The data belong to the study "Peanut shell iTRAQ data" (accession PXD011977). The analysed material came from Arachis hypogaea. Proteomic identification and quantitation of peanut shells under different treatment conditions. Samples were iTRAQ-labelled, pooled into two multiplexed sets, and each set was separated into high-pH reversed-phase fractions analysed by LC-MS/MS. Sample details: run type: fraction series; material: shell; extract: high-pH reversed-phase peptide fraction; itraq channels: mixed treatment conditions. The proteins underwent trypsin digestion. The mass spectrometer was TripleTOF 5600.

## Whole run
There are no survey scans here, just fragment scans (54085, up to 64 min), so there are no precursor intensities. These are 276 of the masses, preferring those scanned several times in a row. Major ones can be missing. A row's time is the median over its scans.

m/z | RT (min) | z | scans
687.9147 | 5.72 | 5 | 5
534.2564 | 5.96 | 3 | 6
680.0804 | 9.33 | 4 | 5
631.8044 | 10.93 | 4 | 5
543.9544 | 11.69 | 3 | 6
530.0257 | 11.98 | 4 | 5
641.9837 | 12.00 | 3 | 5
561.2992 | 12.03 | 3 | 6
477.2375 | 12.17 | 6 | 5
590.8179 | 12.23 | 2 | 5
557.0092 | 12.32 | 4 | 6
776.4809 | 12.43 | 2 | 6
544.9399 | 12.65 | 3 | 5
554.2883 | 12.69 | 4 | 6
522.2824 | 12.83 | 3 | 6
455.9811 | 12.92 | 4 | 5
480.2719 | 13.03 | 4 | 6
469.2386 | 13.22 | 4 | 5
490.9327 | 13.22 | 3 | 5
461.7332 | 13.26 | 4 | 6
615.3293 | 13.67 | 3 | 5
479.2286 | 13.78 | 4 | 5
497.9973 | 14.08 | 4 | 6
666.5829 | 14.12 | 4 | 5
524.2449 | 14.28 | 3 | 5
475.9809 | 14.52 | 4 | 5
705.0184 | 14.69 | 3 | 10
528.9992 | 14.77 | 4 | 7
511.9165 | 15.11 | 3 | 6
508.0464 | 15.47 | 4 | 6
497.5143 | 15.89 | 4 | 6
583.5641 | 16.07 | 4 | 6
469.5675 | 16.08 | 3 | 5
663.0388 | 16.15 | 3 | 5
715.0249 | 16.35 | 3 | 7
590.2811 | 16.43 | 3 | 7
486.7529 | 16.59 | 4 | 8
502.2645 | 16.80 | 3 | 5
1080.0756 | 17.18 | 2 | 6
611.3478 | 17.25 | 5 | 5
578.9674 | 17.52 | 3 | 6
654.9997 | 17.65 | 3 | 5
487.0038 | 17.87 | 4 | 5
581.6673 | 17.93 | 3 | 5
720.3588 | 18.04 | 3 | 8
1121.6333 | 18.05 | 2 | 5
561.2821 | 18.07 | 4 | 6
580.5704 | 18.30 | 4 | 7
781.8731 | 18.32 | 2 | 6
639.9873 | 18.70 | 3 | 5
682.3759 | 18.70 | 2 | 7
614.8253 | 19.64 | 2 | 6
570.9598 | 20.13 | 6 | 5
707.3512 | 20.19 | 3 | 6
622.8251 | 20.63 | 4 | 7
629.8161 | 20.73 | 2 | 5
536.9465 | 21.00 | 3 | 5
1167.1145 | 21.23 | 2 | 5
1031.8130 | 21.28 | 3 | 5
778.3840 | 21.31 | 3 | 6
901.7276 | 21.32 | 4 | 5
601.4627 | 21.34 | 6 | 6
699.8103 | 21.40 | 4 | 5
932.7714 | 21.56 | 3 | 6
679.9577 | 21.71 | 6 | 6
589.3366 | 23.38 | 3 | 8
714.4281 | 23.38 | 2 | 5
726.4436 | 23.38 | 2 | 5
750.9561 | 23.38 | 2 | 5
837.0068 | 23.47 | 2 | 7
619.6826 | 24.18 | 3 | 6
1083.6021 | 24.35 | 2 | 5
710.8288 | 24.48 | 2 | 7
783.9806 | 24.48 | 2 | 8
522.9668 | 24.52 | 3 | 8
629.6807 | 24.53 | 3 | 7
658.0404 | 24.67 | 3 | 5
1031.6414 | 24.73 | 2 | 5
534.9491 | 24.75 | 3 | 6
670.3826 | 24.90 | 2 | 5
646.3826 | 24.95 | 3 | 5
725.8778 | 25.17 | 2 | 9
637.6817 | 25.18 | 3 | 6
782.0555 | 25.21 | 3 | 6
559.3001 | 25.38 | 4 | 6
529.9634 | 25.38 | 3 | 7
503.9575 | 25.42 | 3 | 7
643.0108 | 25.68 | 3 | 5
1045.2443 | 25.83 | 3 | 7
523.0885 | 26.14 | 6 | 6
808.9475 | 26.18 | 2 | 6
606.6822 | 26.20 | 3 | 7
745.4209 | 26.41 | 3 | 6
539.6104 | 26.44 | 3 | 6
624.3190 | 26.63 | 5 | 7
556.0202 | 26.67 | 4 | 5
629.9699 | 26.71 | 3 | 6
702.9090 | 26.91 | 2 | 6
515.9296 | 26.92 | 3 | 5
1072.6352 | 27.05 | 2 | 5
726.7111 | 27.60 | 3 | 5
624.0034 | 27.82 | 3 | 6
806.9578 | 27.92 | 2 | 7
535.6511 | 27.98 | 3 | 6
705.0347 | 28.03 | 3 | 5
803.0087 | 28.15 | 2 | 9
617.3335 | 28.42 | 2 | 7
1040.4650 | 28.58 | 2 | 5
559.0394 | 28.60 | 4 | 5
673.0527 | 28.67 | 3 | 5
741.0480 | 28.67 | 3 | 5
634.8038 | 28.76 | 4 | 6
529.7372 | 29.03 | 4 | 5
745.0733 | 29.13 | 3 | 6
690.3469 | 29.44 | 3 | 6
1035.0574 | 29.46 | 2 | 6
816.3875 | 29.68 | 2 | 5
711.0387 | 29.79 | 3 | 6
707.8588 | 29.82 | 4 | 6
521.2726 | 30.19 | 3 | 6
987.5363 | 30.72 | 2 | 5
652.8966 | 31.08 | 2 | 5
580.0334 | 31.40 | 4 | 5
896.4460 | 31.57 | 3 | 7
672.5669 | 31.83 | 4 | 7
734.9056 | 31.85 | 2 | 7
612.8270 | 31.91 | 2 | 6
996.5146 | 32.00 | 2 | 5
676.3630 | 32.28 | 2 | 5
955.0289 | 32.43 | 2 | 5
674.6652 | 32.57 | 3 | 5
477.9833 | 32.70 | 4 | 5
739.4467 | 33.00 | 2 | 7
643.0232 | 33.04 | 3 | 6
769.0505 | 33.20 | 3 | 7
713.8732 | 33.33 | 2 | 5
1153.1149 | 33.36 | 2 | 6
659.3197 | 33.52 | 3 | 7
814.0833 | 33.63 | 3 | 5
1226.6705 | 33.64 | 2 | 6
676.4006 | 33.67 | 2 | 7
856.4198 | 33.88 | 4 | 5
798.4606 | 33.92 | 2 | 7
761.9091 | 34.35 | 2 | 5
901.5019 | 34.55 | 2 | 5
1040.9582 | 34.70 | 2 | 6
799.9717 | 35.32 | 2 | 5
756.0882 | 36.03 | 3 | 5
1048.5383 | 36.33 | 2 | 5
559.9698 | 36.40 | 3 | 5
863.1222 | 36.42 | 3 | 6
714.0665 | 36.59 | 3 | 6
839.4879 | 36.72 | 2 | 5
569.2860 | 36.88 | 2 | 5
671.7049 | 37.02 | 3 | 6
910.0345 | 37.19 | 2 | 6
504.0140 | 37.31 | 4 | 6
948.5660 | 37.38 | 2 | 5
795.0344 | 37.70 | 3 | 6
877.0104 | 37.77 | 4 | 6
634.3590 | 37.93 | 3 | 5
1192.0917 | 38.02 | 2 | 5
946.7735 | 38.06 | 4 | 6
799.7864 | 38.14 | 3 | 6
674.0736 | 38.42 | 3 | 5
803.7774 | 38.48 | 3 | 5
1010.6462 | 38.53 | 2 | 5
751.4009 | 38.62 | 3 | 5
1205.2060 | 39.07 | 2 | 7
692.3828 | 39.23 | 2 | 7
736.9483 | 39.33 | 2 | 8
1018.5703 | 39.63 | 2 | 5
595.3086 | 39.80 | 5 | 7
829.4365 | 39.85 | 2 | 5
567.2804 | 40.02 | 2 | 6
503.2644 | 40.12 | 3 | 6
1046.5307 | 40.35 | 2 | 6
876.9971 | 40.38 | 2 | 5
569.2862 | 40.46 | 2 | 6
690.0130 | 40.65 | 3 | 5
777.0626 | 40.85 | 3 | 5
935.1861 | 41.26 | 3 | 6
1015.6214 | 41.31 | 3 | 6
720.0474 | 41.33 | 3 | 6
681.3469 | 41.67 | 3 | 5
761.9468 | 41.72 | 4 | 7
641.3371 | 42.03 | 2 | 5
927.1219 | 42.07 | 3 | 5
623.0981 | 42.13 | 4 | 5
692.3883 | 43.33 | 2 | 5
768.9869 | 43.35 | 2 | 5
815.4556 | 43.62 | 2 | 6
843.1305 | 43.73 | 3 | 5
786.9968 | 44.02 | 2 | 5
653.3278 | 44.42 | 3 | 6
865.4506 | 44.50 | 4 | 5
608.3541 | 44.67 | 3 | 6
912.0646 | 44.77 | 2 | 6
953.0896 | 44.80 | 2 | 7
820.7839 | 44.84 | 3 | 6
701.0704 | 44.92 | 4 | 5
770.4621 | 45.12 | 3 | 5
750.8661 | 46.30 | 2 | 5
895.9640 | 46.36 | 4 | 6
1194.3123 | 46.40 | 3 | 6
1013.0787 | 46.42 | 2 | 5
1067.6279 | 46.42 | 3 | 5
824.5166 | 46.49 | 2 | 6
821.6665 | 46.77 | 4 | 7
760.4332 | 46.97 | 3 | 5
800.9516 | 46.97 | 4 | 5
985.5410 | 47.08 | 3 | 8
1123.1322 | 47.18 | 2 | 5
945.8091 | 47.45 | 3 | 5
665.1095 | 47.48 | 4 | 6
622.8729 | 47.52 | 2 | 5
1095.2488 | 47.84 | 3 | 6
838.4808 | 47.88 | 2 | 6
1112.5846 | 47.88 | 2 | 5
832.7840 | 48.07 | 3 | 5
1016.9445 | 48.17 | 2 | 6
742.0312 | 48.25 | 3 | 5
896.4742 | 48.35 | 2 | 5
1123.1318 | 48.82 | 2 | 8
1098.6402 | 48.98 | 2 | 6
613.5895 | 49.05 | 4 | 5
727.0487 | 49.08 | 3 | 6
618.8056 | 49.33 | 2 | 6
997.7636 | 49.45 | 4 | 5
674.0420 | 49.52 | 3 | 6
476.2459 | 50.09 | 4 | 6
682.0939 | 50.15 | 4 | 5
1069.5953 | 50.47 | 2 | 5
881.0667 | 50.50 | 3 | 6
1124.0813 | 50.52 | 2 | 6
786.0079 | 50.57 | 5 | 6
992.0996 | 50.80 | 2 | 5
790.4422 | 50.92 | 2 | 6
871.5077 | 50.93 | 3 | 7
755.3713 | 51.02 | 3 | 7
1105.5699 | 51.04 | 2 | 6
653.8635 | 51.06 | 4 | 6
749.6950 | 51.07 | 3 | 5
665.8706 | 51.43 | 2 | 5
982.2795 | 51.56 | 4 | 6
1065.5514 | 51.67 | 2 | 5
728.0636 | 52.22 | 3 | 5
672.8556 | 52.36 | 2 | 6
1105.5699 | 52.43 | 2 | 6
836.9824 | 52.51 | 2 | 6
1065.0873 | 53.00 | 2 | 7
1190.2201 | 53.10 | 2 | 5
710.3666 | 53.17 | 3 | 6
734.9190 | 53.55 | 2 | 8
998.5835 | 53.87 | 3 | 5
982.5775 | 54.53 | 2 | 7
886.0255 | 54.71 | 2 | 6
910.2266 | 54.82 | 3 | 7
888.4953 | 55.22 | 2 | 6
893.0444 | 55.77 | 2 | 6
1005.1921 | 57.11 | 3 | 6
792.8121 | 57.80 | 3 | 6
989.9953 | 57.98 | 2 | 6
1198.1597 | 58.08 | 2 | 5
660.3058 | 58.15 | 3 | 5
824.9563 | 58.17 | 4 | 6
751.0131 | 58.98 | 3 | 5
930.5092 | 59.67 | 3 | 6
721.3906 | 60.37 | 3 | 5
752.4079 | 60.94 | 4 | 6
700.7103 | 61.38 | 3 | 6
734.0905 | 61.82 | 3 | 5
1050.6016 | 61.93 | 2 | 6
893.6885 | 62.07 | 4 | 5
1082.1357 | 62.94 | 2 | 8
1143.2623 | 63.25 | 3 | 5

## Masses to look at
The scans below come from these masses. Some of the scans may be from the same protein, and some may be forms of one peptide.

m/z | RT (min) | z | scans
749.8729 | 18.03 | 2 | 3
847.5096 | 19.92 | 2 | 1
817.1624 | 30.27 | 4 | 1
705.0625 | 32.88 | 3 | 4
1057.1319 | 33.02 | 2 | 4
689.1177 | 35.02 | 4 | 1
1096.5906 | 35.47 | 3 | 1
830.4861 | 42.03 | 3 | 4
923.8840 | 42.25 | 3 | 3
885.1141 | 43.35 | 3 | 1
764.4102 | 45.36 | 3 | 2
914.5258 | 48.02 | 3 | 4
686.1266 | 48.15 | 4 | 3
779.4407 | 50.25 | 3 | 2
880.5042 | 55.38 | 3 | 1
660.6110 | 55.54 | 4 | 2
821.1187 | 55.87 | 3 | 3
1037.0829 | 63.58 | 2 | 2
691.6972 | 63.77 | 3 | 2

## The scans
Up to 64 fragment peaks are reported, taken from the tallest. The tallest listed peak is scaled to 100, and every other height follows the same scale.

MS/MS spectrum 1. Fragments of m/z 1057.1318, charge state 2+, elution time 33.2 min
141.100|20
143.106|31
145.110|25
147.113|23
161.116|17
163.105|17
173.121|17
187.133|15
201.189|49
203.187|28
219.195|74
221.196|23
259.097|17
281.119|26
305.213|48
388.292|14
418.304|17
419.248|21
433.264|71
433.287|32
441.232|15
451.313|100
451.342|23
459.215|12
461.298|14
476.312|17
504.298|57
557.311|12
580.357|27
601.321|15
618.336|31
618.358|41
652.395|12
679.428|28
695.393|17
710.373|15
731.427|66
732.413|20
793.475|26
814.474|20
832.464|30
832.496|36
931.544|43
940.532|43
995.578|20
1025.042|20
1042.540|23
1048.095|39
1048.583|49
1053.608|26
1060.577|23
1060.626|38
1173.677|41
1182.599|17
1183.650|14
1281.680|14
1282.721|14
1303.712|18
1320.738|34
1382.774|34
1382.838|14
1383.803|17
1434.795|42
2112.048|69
Likeliest peptide: [iTRAQ8plex]-QANITVELFNVEK[iTRAQ8plex], 99%
Annotation:
mz,ion
451.31,y(1)
433.26,b(1)
731.43,b(4)
504.30,b(2)
1048.58,p-NH3++
305.21,tag ion
940.53,y(5)
931.54,b(6)
1434.80,b(10)
1173.68,b(8)
618.36,b(3)
1048.10,p-H2O++
832.50,b(5)
1382.77,y(9)
1320.74,b(9)
832.46,y(12)-NH3++
679.43,y(3)
580.36,y(2)
793.48,y(4)
1053.61,y(6)
1060.58,b(7)
814.47,b(5)-H2O
1303.71,b(9)-NH3
476.31,a(2)
601.32,b(3)-NH3

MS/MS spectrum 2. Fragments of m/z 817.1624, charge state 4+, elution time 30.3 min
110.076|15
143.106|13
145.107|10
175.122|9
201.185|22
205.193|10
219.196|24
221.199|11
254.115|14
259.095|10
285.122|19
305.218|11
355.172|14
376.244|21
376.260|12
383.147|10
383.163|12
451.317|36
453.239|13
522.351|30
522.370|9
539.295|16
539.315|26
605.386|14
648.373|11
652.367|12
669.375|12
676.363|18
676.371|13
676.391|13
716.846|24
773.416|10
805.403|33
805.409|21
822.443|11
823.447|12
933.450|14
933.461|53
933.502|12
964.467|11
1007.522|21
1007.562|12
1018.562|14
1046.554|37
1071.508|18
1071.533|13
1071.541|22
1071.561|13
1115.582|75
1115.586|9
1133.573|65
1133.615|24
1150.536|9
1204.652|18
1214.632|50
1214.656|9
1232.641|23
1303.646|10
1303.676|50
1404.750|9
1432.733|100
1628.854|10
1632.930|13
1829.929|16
Likeliest peptide: [iTRAQ8plex]-AYHEQLSVAEITNSAFEPSSMM[Oxidation]AK[iTRAQ8plex], 85% / [iTRAQ8plex]-AYHEQLSVAEITNSAFEPSSM[Oxidation]MAK[iTRAQ8plex], 15%
The site of the modification is ambiguous.
Annotation (first sequence):
mz,ion
1432.73,b(10)
1115.58,b(7)-H2O
1133.57,b(7)
933.46,b(5)
1303.68,b(9)
1046.55,b(6)
451.32,y(1)
522.35,y(2)
539.32,b(2)
1232.64,b(8)
1071.54,y(7)
805.41,b(4)
376.24,b(1)
1204.65,a(8)
1829.93,b(14)-H2O
605.39,y(3)-CH4SO
1018.56,a(6)
676.37,b(3)
652.37,y(3)-NH3
669.38,y(3)
648.37,a(3)
773.42,b(11)++
1628.85,b(12)-H2O
1214.66,b(8)-H2O

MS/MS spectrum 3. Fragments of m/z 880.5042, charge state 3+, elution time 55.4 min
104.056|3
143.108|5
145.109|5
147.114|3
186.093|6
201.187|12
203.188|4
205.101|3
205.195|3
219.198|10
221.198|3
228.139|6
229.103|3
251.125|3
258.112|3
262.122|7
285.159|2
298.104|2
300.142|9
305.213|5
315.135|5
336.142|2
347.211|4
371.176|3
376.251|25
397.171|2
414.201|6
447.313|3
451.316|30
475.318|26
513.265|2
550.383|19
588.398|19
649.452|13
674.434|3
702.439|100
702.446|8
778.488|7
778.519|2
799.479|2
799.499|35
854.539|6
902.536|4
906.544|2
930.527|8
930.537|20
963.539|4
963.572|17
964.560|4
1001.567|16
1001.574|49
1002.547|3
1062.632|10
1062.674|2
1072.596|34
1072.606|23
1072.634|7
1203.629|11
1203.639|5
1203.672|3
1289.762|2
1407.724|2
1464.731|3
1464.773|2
Likeliest peptide: [iTRAQ8plex]-AVLNPMAAMFGGIVGQEVVK[iTRAQ8plex], 99%
Annotation:
mz,ion
1001.57,b(7)
799.50,b(5)
451.32,y(1)
475.32,b(2)
376.25,b(1)
1072.61,b(8)
930.54,b(6)
588.40,b(3)
550.38,y(2)
963.57,y(6)
649.45,y(3)
1062.63,y(7)
702.45,b(4)
778.49,y(4)
305.21,tag ion
1203.64,b(9)
902.54,a(6)
447.31,a(2)
906.54,y(5)
1289.76,y(10)
1407.72,b(11)
1464.77,b(12)

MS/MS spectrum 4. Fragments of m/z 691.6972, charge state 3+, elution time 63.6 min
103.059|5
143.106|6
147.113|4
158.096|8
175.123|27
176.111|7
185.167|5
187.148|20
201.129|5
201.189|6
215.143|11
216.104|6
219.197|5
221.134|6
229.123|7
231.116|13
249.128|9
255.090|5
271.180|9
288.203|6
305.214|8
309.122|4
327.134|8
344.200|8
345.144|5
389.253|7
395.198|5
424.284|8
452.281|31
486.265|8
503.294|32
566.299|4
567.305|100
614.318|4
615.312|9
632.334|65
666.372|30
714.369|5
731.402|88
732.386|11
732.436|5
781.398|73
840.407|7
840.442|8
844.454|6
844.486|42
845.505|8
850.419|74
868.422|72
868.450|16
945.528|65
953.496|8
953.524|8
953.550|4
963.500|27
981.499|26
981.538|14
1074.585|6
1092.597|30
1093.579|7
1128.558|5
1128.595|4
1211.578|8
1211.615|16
Likeliest peptide: [iTRAQ8plex]-FDVDSLFTLVENTLR, 99%
Annotation:
mz,ion
567.31,b(2)
731.40,y(6)
850.42,b(5)-H2O
781.40,b(4)
868.42,b(5)
945.53,y(8)
632.33,y(5)
844.49,y(7)
503.29,y(4)
452.28,b(1)
666.37,b(3)
1092.60,y(9)
963.50,b(6)-H2O
1211.62,b(8)-H2O
981.54,b(6)
615.31,y(5)-NH3
271.18,y(2)-NH3
486.27,y(4)-NH3
305.21,tag ion
840.44,a(5)
424.28,a(1)
953.52,a(6)
389.25,y(3)
288.20,y(2)
1074.59,y(9)-H2O
714.37,y(6)-NH3
614.32,y(5)-H2O
1128.60,b(7)

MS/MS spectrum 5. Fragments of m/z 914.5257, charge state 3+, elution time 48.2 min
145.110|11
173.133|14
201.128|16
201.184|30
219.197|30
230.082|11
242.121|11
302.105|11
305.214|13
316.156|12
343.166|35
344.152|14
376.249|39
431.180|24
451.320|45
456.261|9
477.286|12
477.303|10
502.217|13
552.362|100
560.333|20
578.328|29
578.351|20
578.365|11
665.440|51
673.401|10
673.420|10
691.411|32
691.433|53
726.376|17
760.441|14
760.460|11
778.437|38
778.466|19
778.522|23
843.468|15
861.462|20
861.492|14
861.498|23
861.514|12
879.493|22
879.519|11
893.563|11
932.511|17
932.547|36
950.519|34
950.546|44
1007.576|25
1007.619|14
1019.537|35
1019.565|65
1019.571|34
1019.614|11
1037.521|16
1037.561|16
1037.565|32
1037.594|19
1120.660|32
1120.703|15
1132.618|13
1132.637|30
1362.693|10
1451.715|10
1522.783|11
Likeliest peptide: [iTRAQ8plex]-ATTLSTASIDDAAVINDLITK[iTRAQ8plex], 99%
Annotation:
mz,ion
552.36,y(2)
1019.57,b(8)-H2O
691.43,b(4)
665.44,y(3)
451.32,y(1)
950.55,b(7)
376.25,b(1)
932.55,b(7)-H2O
1037.57,b(8)
1132.64,b(9)-H2O
431.18,int SIDD
861.50,b(6)-H2O
778.52,y(4)
578.35,b(3)
560.33,b(3)-H2O
778.47,b(5)
1120.70,y(7)
1007.62,y(6)
305.21,tag ion
760.46,b(5)-H2O
1522.78,b(13)
893.56,y(5)
879.52,b(6)
477.30,b(2)
673.42,b(4)-H2O
1362.69,b(11)-H2O

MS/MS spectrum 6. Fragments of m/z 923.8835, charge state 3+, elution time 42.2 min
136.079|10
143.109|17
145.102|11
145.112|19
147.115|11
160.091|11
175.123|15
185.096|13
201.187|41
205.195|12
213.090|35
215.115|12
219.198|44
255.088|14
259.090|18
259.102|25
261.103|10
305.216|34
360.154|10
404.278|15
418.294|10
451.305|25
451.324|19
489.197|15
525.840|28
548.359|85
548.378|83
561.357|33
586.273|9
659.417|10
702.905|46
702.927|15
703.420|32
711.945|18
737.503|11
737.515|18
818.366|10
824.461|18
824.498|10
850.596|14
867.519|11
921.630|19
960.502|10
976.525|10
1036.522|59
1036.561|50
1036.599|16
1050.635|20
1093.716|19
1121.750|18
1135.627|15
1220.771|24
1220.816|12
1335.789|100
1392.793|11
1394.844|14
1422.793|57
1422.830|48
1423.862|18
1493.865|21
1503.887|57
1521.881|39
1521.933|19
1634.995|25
Likeliest peptide: [iTRAQ8plex]-K[iTRAQ8plex]LAEAVDSVIVPDFQ[Deamidated]PK[iTRAQ8plex], 95%
Annotation:
mz,ion
1335.79,b(7)
548.38,y(2)
1503.89,b(9)-H2O
1036.56,y(6)
1422.83,b(8)
561.36,b(5)++
703.42,b(8)-NH3++
525.84,b(4)++
1635.00,b(10)
1220.77,b(6)
451.32,y(1)
921.63,b(3)
1521.93,b(9)
737.52,b(1)
702.93,b(8)-H2O++
489.20,int PDFQ[Deamidated]
1135.63,y(7)
850.60,b(2)
1394.84,a(8)
867.52,b(11)++
960.50,y(15)++
824.50,y(4)
360.15,int PDF

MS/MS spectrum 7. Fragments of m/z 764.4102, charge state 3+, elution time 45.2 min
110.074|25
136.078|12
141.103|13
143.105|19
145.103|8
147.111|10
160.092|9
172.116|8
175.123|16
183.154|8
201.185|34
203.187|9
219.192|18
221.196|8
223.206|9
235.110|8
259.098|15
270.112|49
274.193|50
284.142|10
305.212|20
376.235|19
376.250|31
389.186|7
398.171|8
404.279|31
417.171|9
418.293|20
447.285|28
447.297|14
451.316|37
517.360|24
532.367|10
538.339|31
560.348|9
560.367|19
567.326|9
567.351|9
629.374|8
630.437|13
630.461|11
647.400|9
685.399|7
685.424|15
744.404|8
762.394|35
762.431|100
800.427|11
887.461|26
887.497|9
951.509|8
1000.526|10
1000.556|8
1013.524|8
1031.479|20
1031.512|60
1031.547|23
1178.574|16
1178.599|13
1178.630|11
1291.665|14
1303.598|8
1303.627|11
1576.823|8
Likeliest peptide: [iTRAQ8plex]-AALSDPGDFLLSDFSK[iTRAQ8plex], 99%
Annotation:
mz,ion
762.43,b(5)
451.32,y(1)
376.25,b(1)
447.29,b(2)
887.46,y(5)
1031.55,b(8)
305.21,tag ion
560.37,b(3)
685.42,y(3)
1291.67,b(10)
1178.60,b(9)
532.37,a(3)
647.40,b(4)
1013.52,b(8)-H2O
1000.56,y(6)

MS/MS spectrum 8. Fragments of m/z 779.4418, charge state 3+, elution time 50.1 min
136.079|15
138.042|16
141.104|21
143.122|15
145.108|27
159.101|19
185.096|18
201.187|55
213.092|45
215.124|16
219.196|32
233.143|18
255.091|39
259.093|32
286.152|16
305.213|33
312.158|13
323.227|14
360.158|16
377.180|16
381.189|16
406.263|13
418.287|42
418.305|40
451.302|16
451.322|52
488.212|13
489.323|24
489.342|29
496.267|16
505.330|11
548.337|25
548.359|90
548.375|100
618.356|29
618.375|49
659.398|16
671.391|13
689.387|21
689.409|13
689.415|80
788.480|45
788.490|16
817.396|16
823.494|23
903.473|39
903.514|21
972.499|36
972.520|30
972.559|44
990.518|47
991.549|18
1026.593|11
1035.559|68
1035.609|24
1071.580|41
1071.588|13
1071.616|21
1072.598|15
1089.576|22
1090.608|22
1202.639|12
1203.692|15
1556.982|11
Likeliest peptide: [iTRAQ8plex]-LAEAVDSVIVPDFQPK[iTRAQ8plex], 99%
Annotation:
mz,ion
548.38,y(2)
689.42,b(4)
1035.56,y(6)
451.32,y(1)
618.38,b(3)
788.48,b(5)
418.31,b(1)
305.21,tag ion
972.52,b(7)-H2O
489.34,b(2)
823.49,y(4)
903.51,b(6)
360.16,int PDF
659.40,y(3)-NH3
1072.60,b(8)-H2O isotope
1071.59,b(8)-H2O
671.39,b(4)-H2O
312.16,int VPD

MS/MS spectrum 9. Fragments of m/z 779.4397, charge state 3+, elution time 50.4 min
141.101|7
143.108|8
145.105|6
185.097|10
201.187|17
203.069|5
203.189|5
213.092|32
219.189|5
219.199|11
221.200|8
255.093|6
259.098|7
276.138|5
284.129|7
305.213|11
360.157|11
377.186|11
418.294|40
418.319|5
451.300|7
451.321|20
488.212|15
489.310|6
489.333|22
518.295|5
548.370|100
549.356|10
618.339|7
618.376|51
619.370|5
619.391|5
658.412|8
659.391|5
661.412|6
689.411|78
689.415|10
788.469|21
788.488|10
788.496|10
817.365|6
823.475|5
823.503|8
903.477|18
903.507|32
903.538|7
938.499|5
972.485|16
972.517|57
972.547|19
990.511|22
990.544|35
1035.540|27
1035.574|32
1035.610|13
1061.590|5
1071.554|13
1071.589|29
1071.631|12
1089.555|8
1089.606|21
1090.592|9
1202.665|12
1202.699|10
Same precursor as scan 8 and at about the same time. The peaks in common include that scan's b(3), b(4), b(5), b(6), y(1), y(2), y(4) and y(6).
Likeliest peptide: [iTRAQ8plex]-LAEAVDSVIVPDFQPK[iTRAQ8plex], 99%
Annotation:
mz,ion
548.37,y(2)
972.52,b(7)-H2O
618.38,b(3)
418.29,b(1)
990.54,b(7)
1035.57,y(6)
903.51,b(6)
1071.59,b(8)-H2O
489.33,b(2)
1089.61,b(8)
451.32,y(1)
488.21,int PDFQ
360.16,int PDF
305.21,tag ion
689.42,b(4)
788.49,b(5)
1202.70,b(9)
823.50,y(4)
659.39,y(3)-NH3
518.30,y(6)++

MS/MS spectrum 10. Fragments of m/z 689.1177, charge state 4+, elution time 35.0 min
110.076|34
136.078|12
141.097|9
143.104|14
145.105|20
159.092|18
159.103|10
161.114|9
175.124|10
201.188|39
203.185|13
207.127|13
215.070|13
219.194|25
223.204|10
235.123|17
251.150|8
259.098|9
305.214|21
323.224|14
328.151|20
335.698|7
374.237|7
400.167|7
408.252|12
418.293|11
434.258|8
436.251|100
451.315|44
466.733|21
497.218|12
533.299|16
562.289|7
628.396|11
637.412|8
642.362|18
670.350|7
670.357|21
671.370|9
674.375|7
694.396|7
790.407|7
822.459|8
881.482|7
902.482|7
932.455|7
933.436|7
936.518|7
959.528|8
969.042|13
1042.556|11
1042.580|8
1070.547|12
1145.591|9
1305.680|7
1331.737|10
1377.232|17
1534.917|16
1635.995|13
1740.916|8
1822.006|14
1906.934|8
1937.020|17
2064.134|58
Likeliest peptide: [iTRAQ8plex]-MPHFDWTGTLRPYPISVK[iTRAQ8plex], 99%
Annotation:
mz,ion
436.25,b(1)
451.32,y(1)
670.36,b(3)
466.73,b(5)++
159.09,immonium W
642.36,a(3)
1534.92,y(11)
533.30,b(2)
1822.01,y(13)
1636.00,y(12)
969.04,y(14)++
408.25,a(1)
136.08,immonium Y
1042.58,y(15)++
1906.93,b(13)
637.41,y(3)
932.46,b(5)

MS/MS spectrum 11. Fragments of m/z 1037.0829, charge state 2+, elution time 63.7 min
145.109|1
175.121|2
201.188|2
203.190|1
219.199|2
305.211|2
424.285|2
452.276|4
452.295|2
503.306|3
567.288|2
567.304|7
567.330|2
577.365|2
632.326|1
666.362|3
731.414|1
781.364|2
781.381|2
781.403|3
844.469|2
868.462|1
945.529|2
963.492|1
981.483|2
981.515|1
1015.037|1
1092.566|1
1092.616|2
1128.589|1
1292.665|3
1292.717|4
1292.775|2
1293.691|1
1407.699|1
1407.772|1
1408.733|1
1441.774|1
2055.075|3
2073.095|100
Same neutral mass as scan 4, in a different charge state and at about the same time. Recurring here: scan 4's b(1), b(2), b(4), b(7), y(5), y(6), y(8) and y(9).
Likeliest peptide: [iTRAQ8plex]-FDVDSLFTLVENTLR, 99%
Annotation:
mz,ion
567.30,b(2)
1292.72,y(11)
452.28,b(1)
781.40,b(4)
1092.62,y(9)
945.53,y(8)
305.21,tag ion
424.29,a(1)
175.12,y(1)
632.33,y(5)
1407.77,y(12)
963.49,b(6)-H2O
981.52,b(6)
1128.59,b(7)
1441.77,b(10)
731.41,y(6)

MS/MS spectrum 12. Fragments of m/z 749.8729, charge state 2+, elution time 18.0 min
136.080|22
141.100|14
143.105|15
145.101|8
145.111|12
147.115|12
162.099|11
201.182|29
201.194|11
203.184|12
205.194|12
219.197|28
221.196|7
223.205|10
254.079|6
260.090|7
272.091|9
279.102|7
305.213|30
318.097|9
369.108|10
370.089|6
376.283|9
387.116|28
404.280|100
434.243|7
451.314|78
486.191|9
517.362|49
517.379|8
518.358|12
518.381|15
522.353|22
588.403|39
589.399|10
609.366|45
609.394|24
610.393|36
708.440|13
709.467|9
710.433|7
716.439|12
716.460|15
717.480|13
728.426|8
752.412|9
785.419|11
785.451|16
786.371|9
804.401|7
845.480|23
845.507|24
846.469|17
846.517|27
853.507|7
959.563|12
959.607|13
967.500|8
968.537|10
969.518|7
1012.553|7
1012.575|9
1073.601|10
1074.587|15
Likeliest peptide: unknown

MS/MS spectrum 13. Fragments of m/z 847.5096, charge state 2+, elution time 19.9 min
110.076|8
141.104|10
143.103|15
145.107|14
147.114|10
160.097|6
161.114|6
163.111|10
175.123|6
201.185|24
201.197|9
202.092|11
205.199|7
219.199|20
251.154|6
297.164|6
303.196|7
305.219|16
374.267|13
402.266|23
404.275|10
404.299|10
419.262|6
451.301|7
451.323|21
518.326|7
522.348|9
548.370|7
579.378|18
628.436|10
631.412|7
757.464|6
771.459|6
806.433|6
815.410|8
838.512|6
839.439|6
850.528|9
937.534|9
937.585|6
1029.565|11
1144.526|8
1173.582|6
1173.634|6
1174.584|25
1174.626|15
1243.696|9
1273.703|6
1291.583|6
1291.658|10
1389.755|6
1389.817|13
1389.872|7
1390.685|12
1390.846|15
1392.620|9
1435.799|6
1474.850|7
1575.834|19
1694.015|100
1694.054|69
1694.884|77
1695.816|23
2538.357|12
Likeliest peptide: [iTRAQ8plex]-PLLESGTLGAK[iTRAQ8plex], 85%
Annotation:
mz,ion
402.27,b(1)
451.32,y(1)
579.38,y(3)
374.27,a(1)
628.44,b(3)
522.35,y(2)
1243.70,b(10)
850.53,y(6)
757.46,b(4)
838.51,p-H2O++

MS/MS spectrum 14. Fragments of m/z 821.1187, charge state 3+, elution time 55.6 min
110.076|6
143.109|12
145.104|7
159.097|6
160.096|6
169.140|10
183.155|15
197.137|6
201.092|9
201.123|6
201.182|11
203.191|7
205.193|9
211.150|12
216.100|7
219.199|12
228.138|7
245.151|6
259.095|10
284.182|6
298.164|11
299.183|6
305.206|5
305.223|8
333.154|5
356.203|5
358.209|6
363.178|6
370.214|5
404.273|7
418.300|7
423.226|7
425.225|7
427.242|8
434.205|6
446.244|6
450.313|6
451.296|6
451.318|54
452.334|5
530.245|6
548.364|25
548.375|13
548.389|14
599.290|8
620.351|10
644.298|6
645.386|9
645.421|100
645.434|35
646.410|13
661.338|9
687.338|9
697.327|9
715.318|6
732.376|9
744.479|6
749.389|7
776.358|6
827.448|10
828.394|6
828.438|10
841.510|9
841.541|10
Likeliest peptide: NTFANLALPLFSMAEPVPPK[iTRAQ8plex], 90%
Annotation:
mz,ion
645.42,y(3)
451.32,y(1)
548.38,y(2)
828.44,b(8)-NH3
841.54,y(5)
827.45,b(8)-H2O
732.38,b(7)
661.34,b(6)
423.23,int EPVP
216.10,b(2)
644.30,b(6)-NH3
446.24,int FANL
434.21,b(4)
530.25,b(5)-H2O
744.48,y(4)

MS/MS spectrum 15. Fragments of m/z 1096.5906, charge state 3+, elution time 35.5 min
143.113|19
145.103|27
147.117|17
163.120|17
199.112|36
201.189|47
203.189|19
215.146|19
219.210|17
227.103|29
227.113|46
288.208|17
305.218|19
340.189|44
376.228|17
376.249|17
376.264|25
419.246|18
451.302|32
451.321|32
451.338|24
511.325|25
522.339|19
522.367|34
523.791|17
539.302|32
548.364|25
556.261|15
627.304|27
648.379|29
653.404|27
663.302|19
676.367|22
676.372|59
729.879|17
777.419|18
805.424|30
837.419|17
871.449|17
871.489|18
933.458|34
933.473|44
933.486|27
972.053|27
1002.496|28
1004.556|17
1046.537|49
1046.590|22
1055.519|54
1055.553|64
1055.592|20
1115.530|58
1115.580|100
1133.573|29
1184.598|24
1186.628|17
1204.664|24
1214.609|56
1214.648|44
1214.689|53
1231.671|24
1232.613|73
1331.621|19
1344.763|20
Likeliest peptide: [iTRAQ8plex]-AYHEQLSVPEITNAVFEPSSMMAK[iTRAQ8plex], 90%
Annotation:
mz,ion
1115.58,b(7)-H2O
1055.55,y(7)
676.37,b(3)
1046.54,b(6)
1214.65,b(8)-H2O
340.19,int PEI
933.47,b(5)
451.32,y(1)
805.42,b(4)
1133.57,b(7)
648.38,a(3)
653.40,y(3)
511.33,a(2)
1184.60,y(8)
777.42,b(11)-H2O++
729.88,b(10)++
376.25,b(1)
523.79,b(6)++
871.45,y(21)+++

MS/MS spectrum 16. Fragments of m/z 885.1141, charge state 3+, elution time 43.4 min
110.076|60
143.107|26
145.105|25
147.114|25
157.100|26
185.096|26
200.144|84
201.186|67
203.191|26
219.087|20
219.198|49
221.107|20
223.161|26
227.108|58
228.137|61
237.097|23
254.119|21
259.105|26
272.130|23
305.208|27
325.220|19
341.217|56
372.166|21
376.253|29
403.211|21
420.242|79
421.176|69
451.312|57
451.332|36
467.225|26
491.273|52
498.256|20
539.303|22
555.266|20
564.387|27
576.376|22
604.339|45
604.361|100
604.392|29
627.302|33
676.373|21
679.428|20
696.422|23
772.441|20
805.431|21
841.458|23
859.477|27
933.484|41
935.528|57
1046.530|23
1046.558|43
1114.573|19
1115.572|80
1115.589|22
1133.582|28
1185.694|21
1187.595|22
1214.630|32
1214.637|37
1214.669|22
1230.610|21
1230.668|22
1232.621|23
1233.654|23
Relative to scan 15, the neutral mass is about 634.43 Da lighter. Recurring here: scan 15's b(1), b(3), b(5), b(6) and b(7).
Likeliest peptide: [iTRAQ8plex]-AYHEQLSVPEITNAVFEPSSM, 85%
Annotation:
mz,ion
1115.57,b(7)-H2O
421.18,y(4)
1046.56,b(6)
933.48,b(5)
1214.64,b(8)-H2O
376.25,b(1)
1133.58,b(7)
539.30,b(2)
676.37,b(3)
403.21,b(4)++

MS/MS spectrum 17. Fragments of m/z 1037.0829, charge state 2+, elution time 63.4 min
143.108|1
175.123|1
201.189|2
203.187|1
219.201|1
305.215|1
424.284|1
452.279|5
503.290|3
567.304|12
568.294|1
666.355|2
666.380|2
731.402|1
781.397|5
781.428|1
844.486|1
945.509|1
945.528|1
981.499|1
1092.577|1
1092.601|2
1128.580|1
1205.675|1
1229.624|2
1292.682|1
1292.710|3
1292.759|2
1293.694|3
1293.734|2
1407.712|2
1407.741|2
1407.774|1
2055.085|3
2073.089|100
Same precursor as scan 11 and at about the same time. The peaks in common include that scan's b(4), b(6), b(7), y(6), y(8), y(9), y(11) and y(12).
Likeliest peptide: [iTRAQ8plex]-FDVDSLFTLVENTLR, 99%
Annotation:
mz,ion
567.30,b(2)
781.40,b(4)
452.28,b(1)
1292.71,y(11)
503.29,y(4)
1407.74,y(12)
1092.60,y(9)
666.38,b(3)
1229.62,b(8)
981.50,b(6)
424.28,a(1)
731.40,y(6)
1128.58,b(7)
1205.68,y(10)
844.49,y(7)
945.53,y(8)

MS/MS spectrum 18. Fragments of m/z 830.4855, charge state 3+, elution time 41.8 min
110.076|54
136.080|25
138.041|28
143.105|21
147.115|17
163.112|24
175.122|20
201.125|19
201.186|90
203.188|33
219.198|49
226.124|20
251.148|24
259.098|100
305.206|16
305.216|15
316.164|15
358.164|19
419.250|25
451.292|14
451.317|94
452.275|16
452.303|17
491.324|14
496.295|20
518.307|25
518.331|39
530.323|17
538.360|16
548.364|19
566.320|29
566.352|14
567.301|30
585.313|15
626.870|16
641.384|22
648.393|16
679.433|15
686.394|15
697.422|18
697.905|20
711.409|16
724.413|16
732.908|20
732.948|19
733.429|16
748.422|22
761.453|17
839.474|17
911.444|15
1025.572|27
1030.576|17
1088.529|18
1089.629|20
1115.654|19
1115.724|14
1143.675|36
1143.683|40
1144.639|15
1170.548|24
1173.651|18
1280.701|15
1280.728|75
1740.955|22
Likeliest peptide: [iTRAQ8plex]-FDRPPLLHLAFQALDK[iTRAQ8plex], 99%
Annotation:
mz,ion
451.32,y(1)
1280.73,b(8)
1143.68,b(7)
567.30,b(2)
732.95,b(10)++
697.42,b(9)++
733.43,y(4)-NH3
452.28,b(1)
724.41,b(10)-NH3++
679.43,y(3)
566.35,y(2)

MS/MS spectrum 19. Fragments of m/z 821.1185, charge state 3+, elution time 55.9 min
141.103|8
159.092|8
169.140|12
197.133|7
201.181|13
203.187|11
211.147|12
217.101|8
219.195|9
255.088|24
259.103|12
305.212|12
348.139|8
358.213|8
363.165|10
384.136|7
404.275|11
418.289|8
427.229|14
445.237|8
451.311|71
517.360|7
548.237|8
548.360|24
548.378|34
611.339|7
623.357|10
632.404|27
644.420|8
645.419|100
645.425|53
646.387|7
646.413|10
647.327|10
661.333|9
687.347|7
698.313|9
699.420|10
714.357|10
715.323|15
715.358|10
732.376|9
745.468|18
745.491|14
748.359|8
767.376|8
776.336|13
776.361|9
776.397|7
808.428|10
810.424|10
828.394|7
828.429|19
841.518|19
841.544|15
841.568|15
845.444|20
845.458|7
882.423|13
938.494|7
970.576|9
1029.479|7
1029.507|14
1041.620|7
Same precursor as scan 14 and at about the same time. Shared peaks include scan 14's b(6), b(7), y(1), y(2), y(3) and y(5).
Likeliest peptide: NTFANLALPLFSMAEPVPPK[iTRAQ8plex], 99%
Annotation:
mz,ion
451.31,y(1)
645.43,y(3)
548.38,y(2)
828.43,b(8)-NH3
841.54,y(5)
305.21,tag ion
363.17,b(3)
714.36,b(7)-H2O
732.38,b(7)
661.33,b(6)
970.58,y(6)
548.24,b(5)
358.21,int PLF
1041.62,y(7)
845.46,b(8)

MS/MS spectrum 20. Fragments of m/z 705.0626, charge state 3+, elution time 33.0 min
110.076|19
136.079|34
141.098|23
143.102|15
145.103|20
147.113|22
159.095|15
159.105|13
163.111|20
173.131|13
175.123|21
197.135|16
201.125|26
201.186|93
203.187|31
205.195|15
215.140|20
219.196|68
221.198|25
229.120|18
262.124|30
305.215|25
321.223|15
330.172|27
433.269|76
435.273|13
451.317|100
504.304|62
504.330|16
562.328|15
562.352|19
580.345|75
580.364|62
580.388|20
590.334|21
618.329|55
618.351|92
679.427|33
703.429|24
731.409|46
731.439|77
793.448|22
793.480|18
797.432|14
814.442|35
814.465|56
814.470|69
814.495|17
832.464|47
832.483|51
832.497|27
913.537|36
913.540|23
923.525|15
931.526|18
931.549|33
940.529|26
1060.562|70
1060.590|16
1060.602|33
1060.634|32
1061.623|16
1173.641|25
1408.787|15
Same neutral mass as scan 1, at another charge and at about the same time. Shared peaks include scan 1's b(5), b(6), b(7), y(1), y(2), y(3), y(4) and y(5).
Likeliest peptide: [iTRAQ8plex]-QANITVELFNVEK[iTRAQ8plex], 99%
Annotation:
mz,ion
451.32,y(1)
618.35,b(3)
731.44,b(4)
433.27,b(1)
814.47,b(5)-H2O
504.30,b(2)
580.36,y(2)
832.48,b(5)
832.46,y(12)-NH3++
931.55,b(6)
679.43,y(3)
940.53,y(5)
305.22,tag ion
913.54,b(6)-H2O
562.35,y(2)-H2O
793.48,y(4)
1060.59,b(7)
923.53,y(5)-NH3

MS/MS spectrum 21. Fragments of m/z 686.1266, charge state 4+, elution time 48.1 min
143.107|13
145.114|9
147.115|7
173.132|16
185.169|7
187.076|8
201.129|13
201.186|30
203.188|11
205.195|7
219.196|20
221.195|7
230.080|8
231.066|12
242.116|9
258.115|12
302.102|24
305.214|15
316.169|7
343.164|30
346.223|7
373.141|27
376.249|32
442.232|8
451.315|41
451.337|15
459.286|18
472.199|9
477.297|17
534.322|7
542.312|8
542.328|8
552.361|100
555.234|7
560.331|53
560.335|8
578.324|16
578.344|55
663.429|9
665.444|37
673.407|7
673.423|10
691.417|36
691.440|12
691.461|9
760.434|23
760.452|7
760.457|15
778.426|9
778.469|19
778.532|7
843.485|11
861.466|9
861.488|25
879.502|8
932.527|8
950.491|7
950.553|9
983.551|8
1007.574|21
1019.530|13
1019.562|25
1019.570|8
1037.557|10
Same neutral mass as scan 5, in a different charge state and at about the same time. Shared peaks include that scan's b(4), b(5), b(6), b(7), y(1), y(2), y(3) and y(4).
Likeliest peptide: [iTRAQ8plex]-ATTLSTASIDDAAVINDLITK[iTRAQ8plex], 99%
Annotation:
mz,ion
552.36,y(2)
578.34,b(3)
451.32,y(1)
665.44,y(3)
376.25,b(1)
861.49,b(6)-H2O
778.47,b(5)
459.29,b(2)-H2O
477.30,b(2)
305.21,tag ion
691.44,b(4)
673.42,b(4)-H2O
663.43,a(4)
950.55,b(7)
442.23,int VIND
879.50,b(6)
932.53,b(7)-H2O
560.34,b(3)-H2O
1019.57,b(8)-H2O
760.45,b(5)-H2O
778.53,y(4)

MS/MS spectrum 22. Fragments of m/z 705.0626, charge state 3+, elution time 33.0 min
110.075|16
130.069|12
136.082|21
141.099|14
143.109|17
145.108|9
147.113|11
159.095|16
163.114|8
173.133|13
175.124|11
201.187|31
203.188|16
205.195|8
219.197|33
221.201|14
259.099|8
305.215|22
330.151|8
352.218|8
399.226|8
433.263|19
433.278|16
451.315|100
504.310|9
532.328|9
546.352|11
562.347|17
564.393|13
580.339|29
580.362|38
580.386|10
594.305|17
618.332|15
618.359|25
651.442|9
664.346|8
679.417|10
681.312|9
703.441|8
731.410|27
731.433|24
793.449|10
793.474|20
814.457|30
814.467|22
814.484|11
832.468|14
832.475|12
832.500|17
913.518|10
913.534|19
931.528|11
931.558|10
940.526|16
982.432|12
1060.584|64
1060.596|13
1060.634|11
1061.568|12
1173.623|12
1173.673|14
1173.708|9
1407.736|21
Same precursor as scan 20 and at about the same time. The peaks in common include scan 20's b(5), b(6), b(7), y(1), y(2), y(3), y(4) and y(5).
Likeliest peptide: [iTRAQ8plex]-QANITVELFNVEK[iTRAQ8plex], 99%
Annotation:
mz,ion
451.32,y(1)
580.36,y(2)
618.36,b(3)
731.43,b(4)
814.47,b(5)-H2O
305.22,tag ion
793.47,y(4)
913.53,b(6)-H2O
562.35,y(2)-H2O
940.53,y(5)
433.28,b(1)
832.47,y(12)-NH3++
1173.67,b(8)
1060.60,b(7)
832.48,b(5)
931.56,b(6)
679.42,y(3)
504.31,b(2)
703.44,a(4)

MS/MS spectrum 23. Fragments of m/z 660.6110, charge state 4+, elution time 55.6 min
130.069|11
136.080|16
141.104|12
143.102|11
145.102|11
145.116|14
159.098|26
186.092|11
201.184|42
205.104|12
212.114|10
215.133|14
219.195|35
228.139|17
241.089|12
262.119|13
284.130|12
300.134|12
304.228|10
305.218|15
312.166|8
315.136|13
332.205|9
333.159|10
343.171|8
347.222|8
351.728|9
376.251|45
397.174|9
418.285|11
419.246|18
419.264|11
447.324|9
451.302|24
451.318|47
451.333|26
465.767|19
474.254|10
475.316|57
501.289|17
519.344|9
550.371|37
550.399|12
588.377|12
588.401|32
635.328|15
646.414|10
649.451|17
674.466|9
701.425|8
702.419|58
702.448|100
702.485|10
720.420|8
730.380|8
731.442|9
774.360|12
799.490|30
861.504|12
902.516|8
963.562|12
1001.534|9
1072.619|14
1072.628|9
Same neutral mass as scan 3, in a different charge state and at about the same time. Recurring here: scan 3's b(2), b(3), b(4), b(5), b(8), y(1), y(3) and y(6).
Likeliest peptide: [iTRAQ8plex]-AVLNPMAAMFGGIVGQEVVK[iTRAQ8plex], 99%
Annotation:
mz,ion
702.45,b(4)
475.32,b(2)
451.32,y(1)
376.25,b(1)
588.40,b(3)
799.49,b(5)
649.45,y(3)
1072.62,b(8)
262.12,int FGG
963.56,y(6)
588.38,y(8)++
447.32,a(2)

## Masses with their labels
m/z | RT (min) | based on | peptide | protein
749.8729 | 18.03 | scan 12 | unlabelled | -
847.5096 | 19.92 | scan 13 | [iTRAQ8plex]-PLLESGTLGAK[iTRAQ8plex] | E1 ubiquitin-activating enzyme (A0A445C6Y4)
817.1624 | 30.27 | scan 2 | [iTRAQ8plex]-AYHEQLSVAEITNSAFEPSSMM[Oxidation]AK[iTRAQ8plex] (site uncertain) | a variant or close relative of Tubulin alpha chain (A0A444XB67)
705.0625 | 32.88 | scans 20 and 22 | [iTRAQ8plex]-QANITVELFNVEK[iTRAQ8plex] | Protein SIEVE ELEMENT OCCLUSION B (A0A445BHW9)
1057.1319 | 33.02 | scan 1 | [iTRAQ8plex]-QANITVELFNVEK[iTRAQ8plex] | Protein SIEVE ELEMENT OCCLUSION B (A0A445BHW9)
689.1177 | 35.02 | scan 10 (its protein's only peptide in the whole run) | [iTRAQ8plex]-MPHFDWTGTLRPYPISVK[iTRAQ8plex] | Methionine aminopeptidase (A0A445E755) (rests on one peptide)
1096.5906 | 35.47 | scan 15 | [iTRAQ8plex]-AYHEQLSVPEITNAVFEPSSMMAK[iTRAQ8plex] | Tubulin alpha chain (A0A444XB67)
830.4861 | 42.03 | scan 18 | [iTRAQ8plex]-FDRPPLLHLAFQALDK[iTRAQ8plex] | E1 ubiquitin-activating enzyme (A0A445C6Y4)
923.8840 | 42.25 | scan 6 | [iTRAQ8plex]-K[iTRAQ8plex]LAEAVDSVIVPDFQ[Deamidated]PK[iTRAQ8plex] | E1 ubiquitin-activating enzyme (A0A445C6Y4)
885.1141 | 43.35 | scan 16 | [iTRAQ8plex]-AYHEQLSVPEITNAVFEPSSM | Tubulin alpha chain (A0A444XB67)
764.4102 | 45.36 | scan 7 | [iTRAQ8plex]-AALSDPGDFLLSDFSK[iTRAQ8plex] | a variant or close relative of E1 ubiquitin-activating enzyme (A0A445C6Y4)
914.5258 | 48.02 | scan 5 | [iTRAQ8plex]-ATTLSTASIDDAAVINDLITK[iTRAQ8plex] | E1 ubiquitin-activating enzyme (A0A445C6Y4)
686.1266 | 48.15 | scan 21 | [iTRAQ8plex]-ATTLSTASIDDAAVINDLITK[iTRAQ8plex] | E1 ubiquitin-activating enzyme (A0A445C6Y4)
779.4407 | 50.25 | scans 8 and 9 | [iTRAQ8plex]-LAEAVDSVIVPDFQPK[iTRAQ8plex] | E1 ubiquitin-activating enzyme (A0A445C6Y4)
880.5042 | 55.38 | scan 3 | [iTRAQ8plex]-AVLNPMAAMFGGIVGQEVVK[iTRAQ8plex] | E1 ubiquitin-activating enzyme (A0A445C6Y4)
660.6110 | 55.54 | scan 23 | [iTRAQ8plex]-AVLNPMAAMFGGIVGQEVVK[iTRAQ8plex] | E1 ubiquitin-activating enzyme (A0A445C6Y4)
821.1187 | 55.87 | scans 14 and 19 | NTFANLALPLFSMAEPVPPK[iTRAQ8plex] | E1 ubiquitin-activating enzyme (A0A445C6Y4)
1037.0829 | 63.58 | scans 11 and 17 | [iTRAQ8plex]-FDVDSLFTLVENTLR | Protein SIEVE ELEMENT OCCLUSION B (A0A445BHW9)
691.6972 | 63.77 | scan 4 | [iTRAQ8plex]-FDVDSLFTLVENTLR | Protein SIEVE ELEMENT OCCLUSION B (A0A445BHW9)

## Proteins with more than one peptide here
- Scans 1, 4, 11, 17, 20 and 22: 2 peptides of Protein SIEVE ELEMENT OCCLUSION B (Ahy_A09g043248, A0A445BHW9). These scans cover residues 43-57 and 514-526 of its 671 residues.
- Scans 2, 15 and 16: 3 peptides of Tubulin alpha chain (Ahy_B10g106512, A0A444XB67) or of its close relatives.
- Scans 3, 5, 6, 7, 8, 9, 13, 14, 18, 19, 21 and 23: 8 peptides of E1 ubiquitin-activating enzyme (Ahy_A07g032472, A0A445C6Y4) or of its close relatives.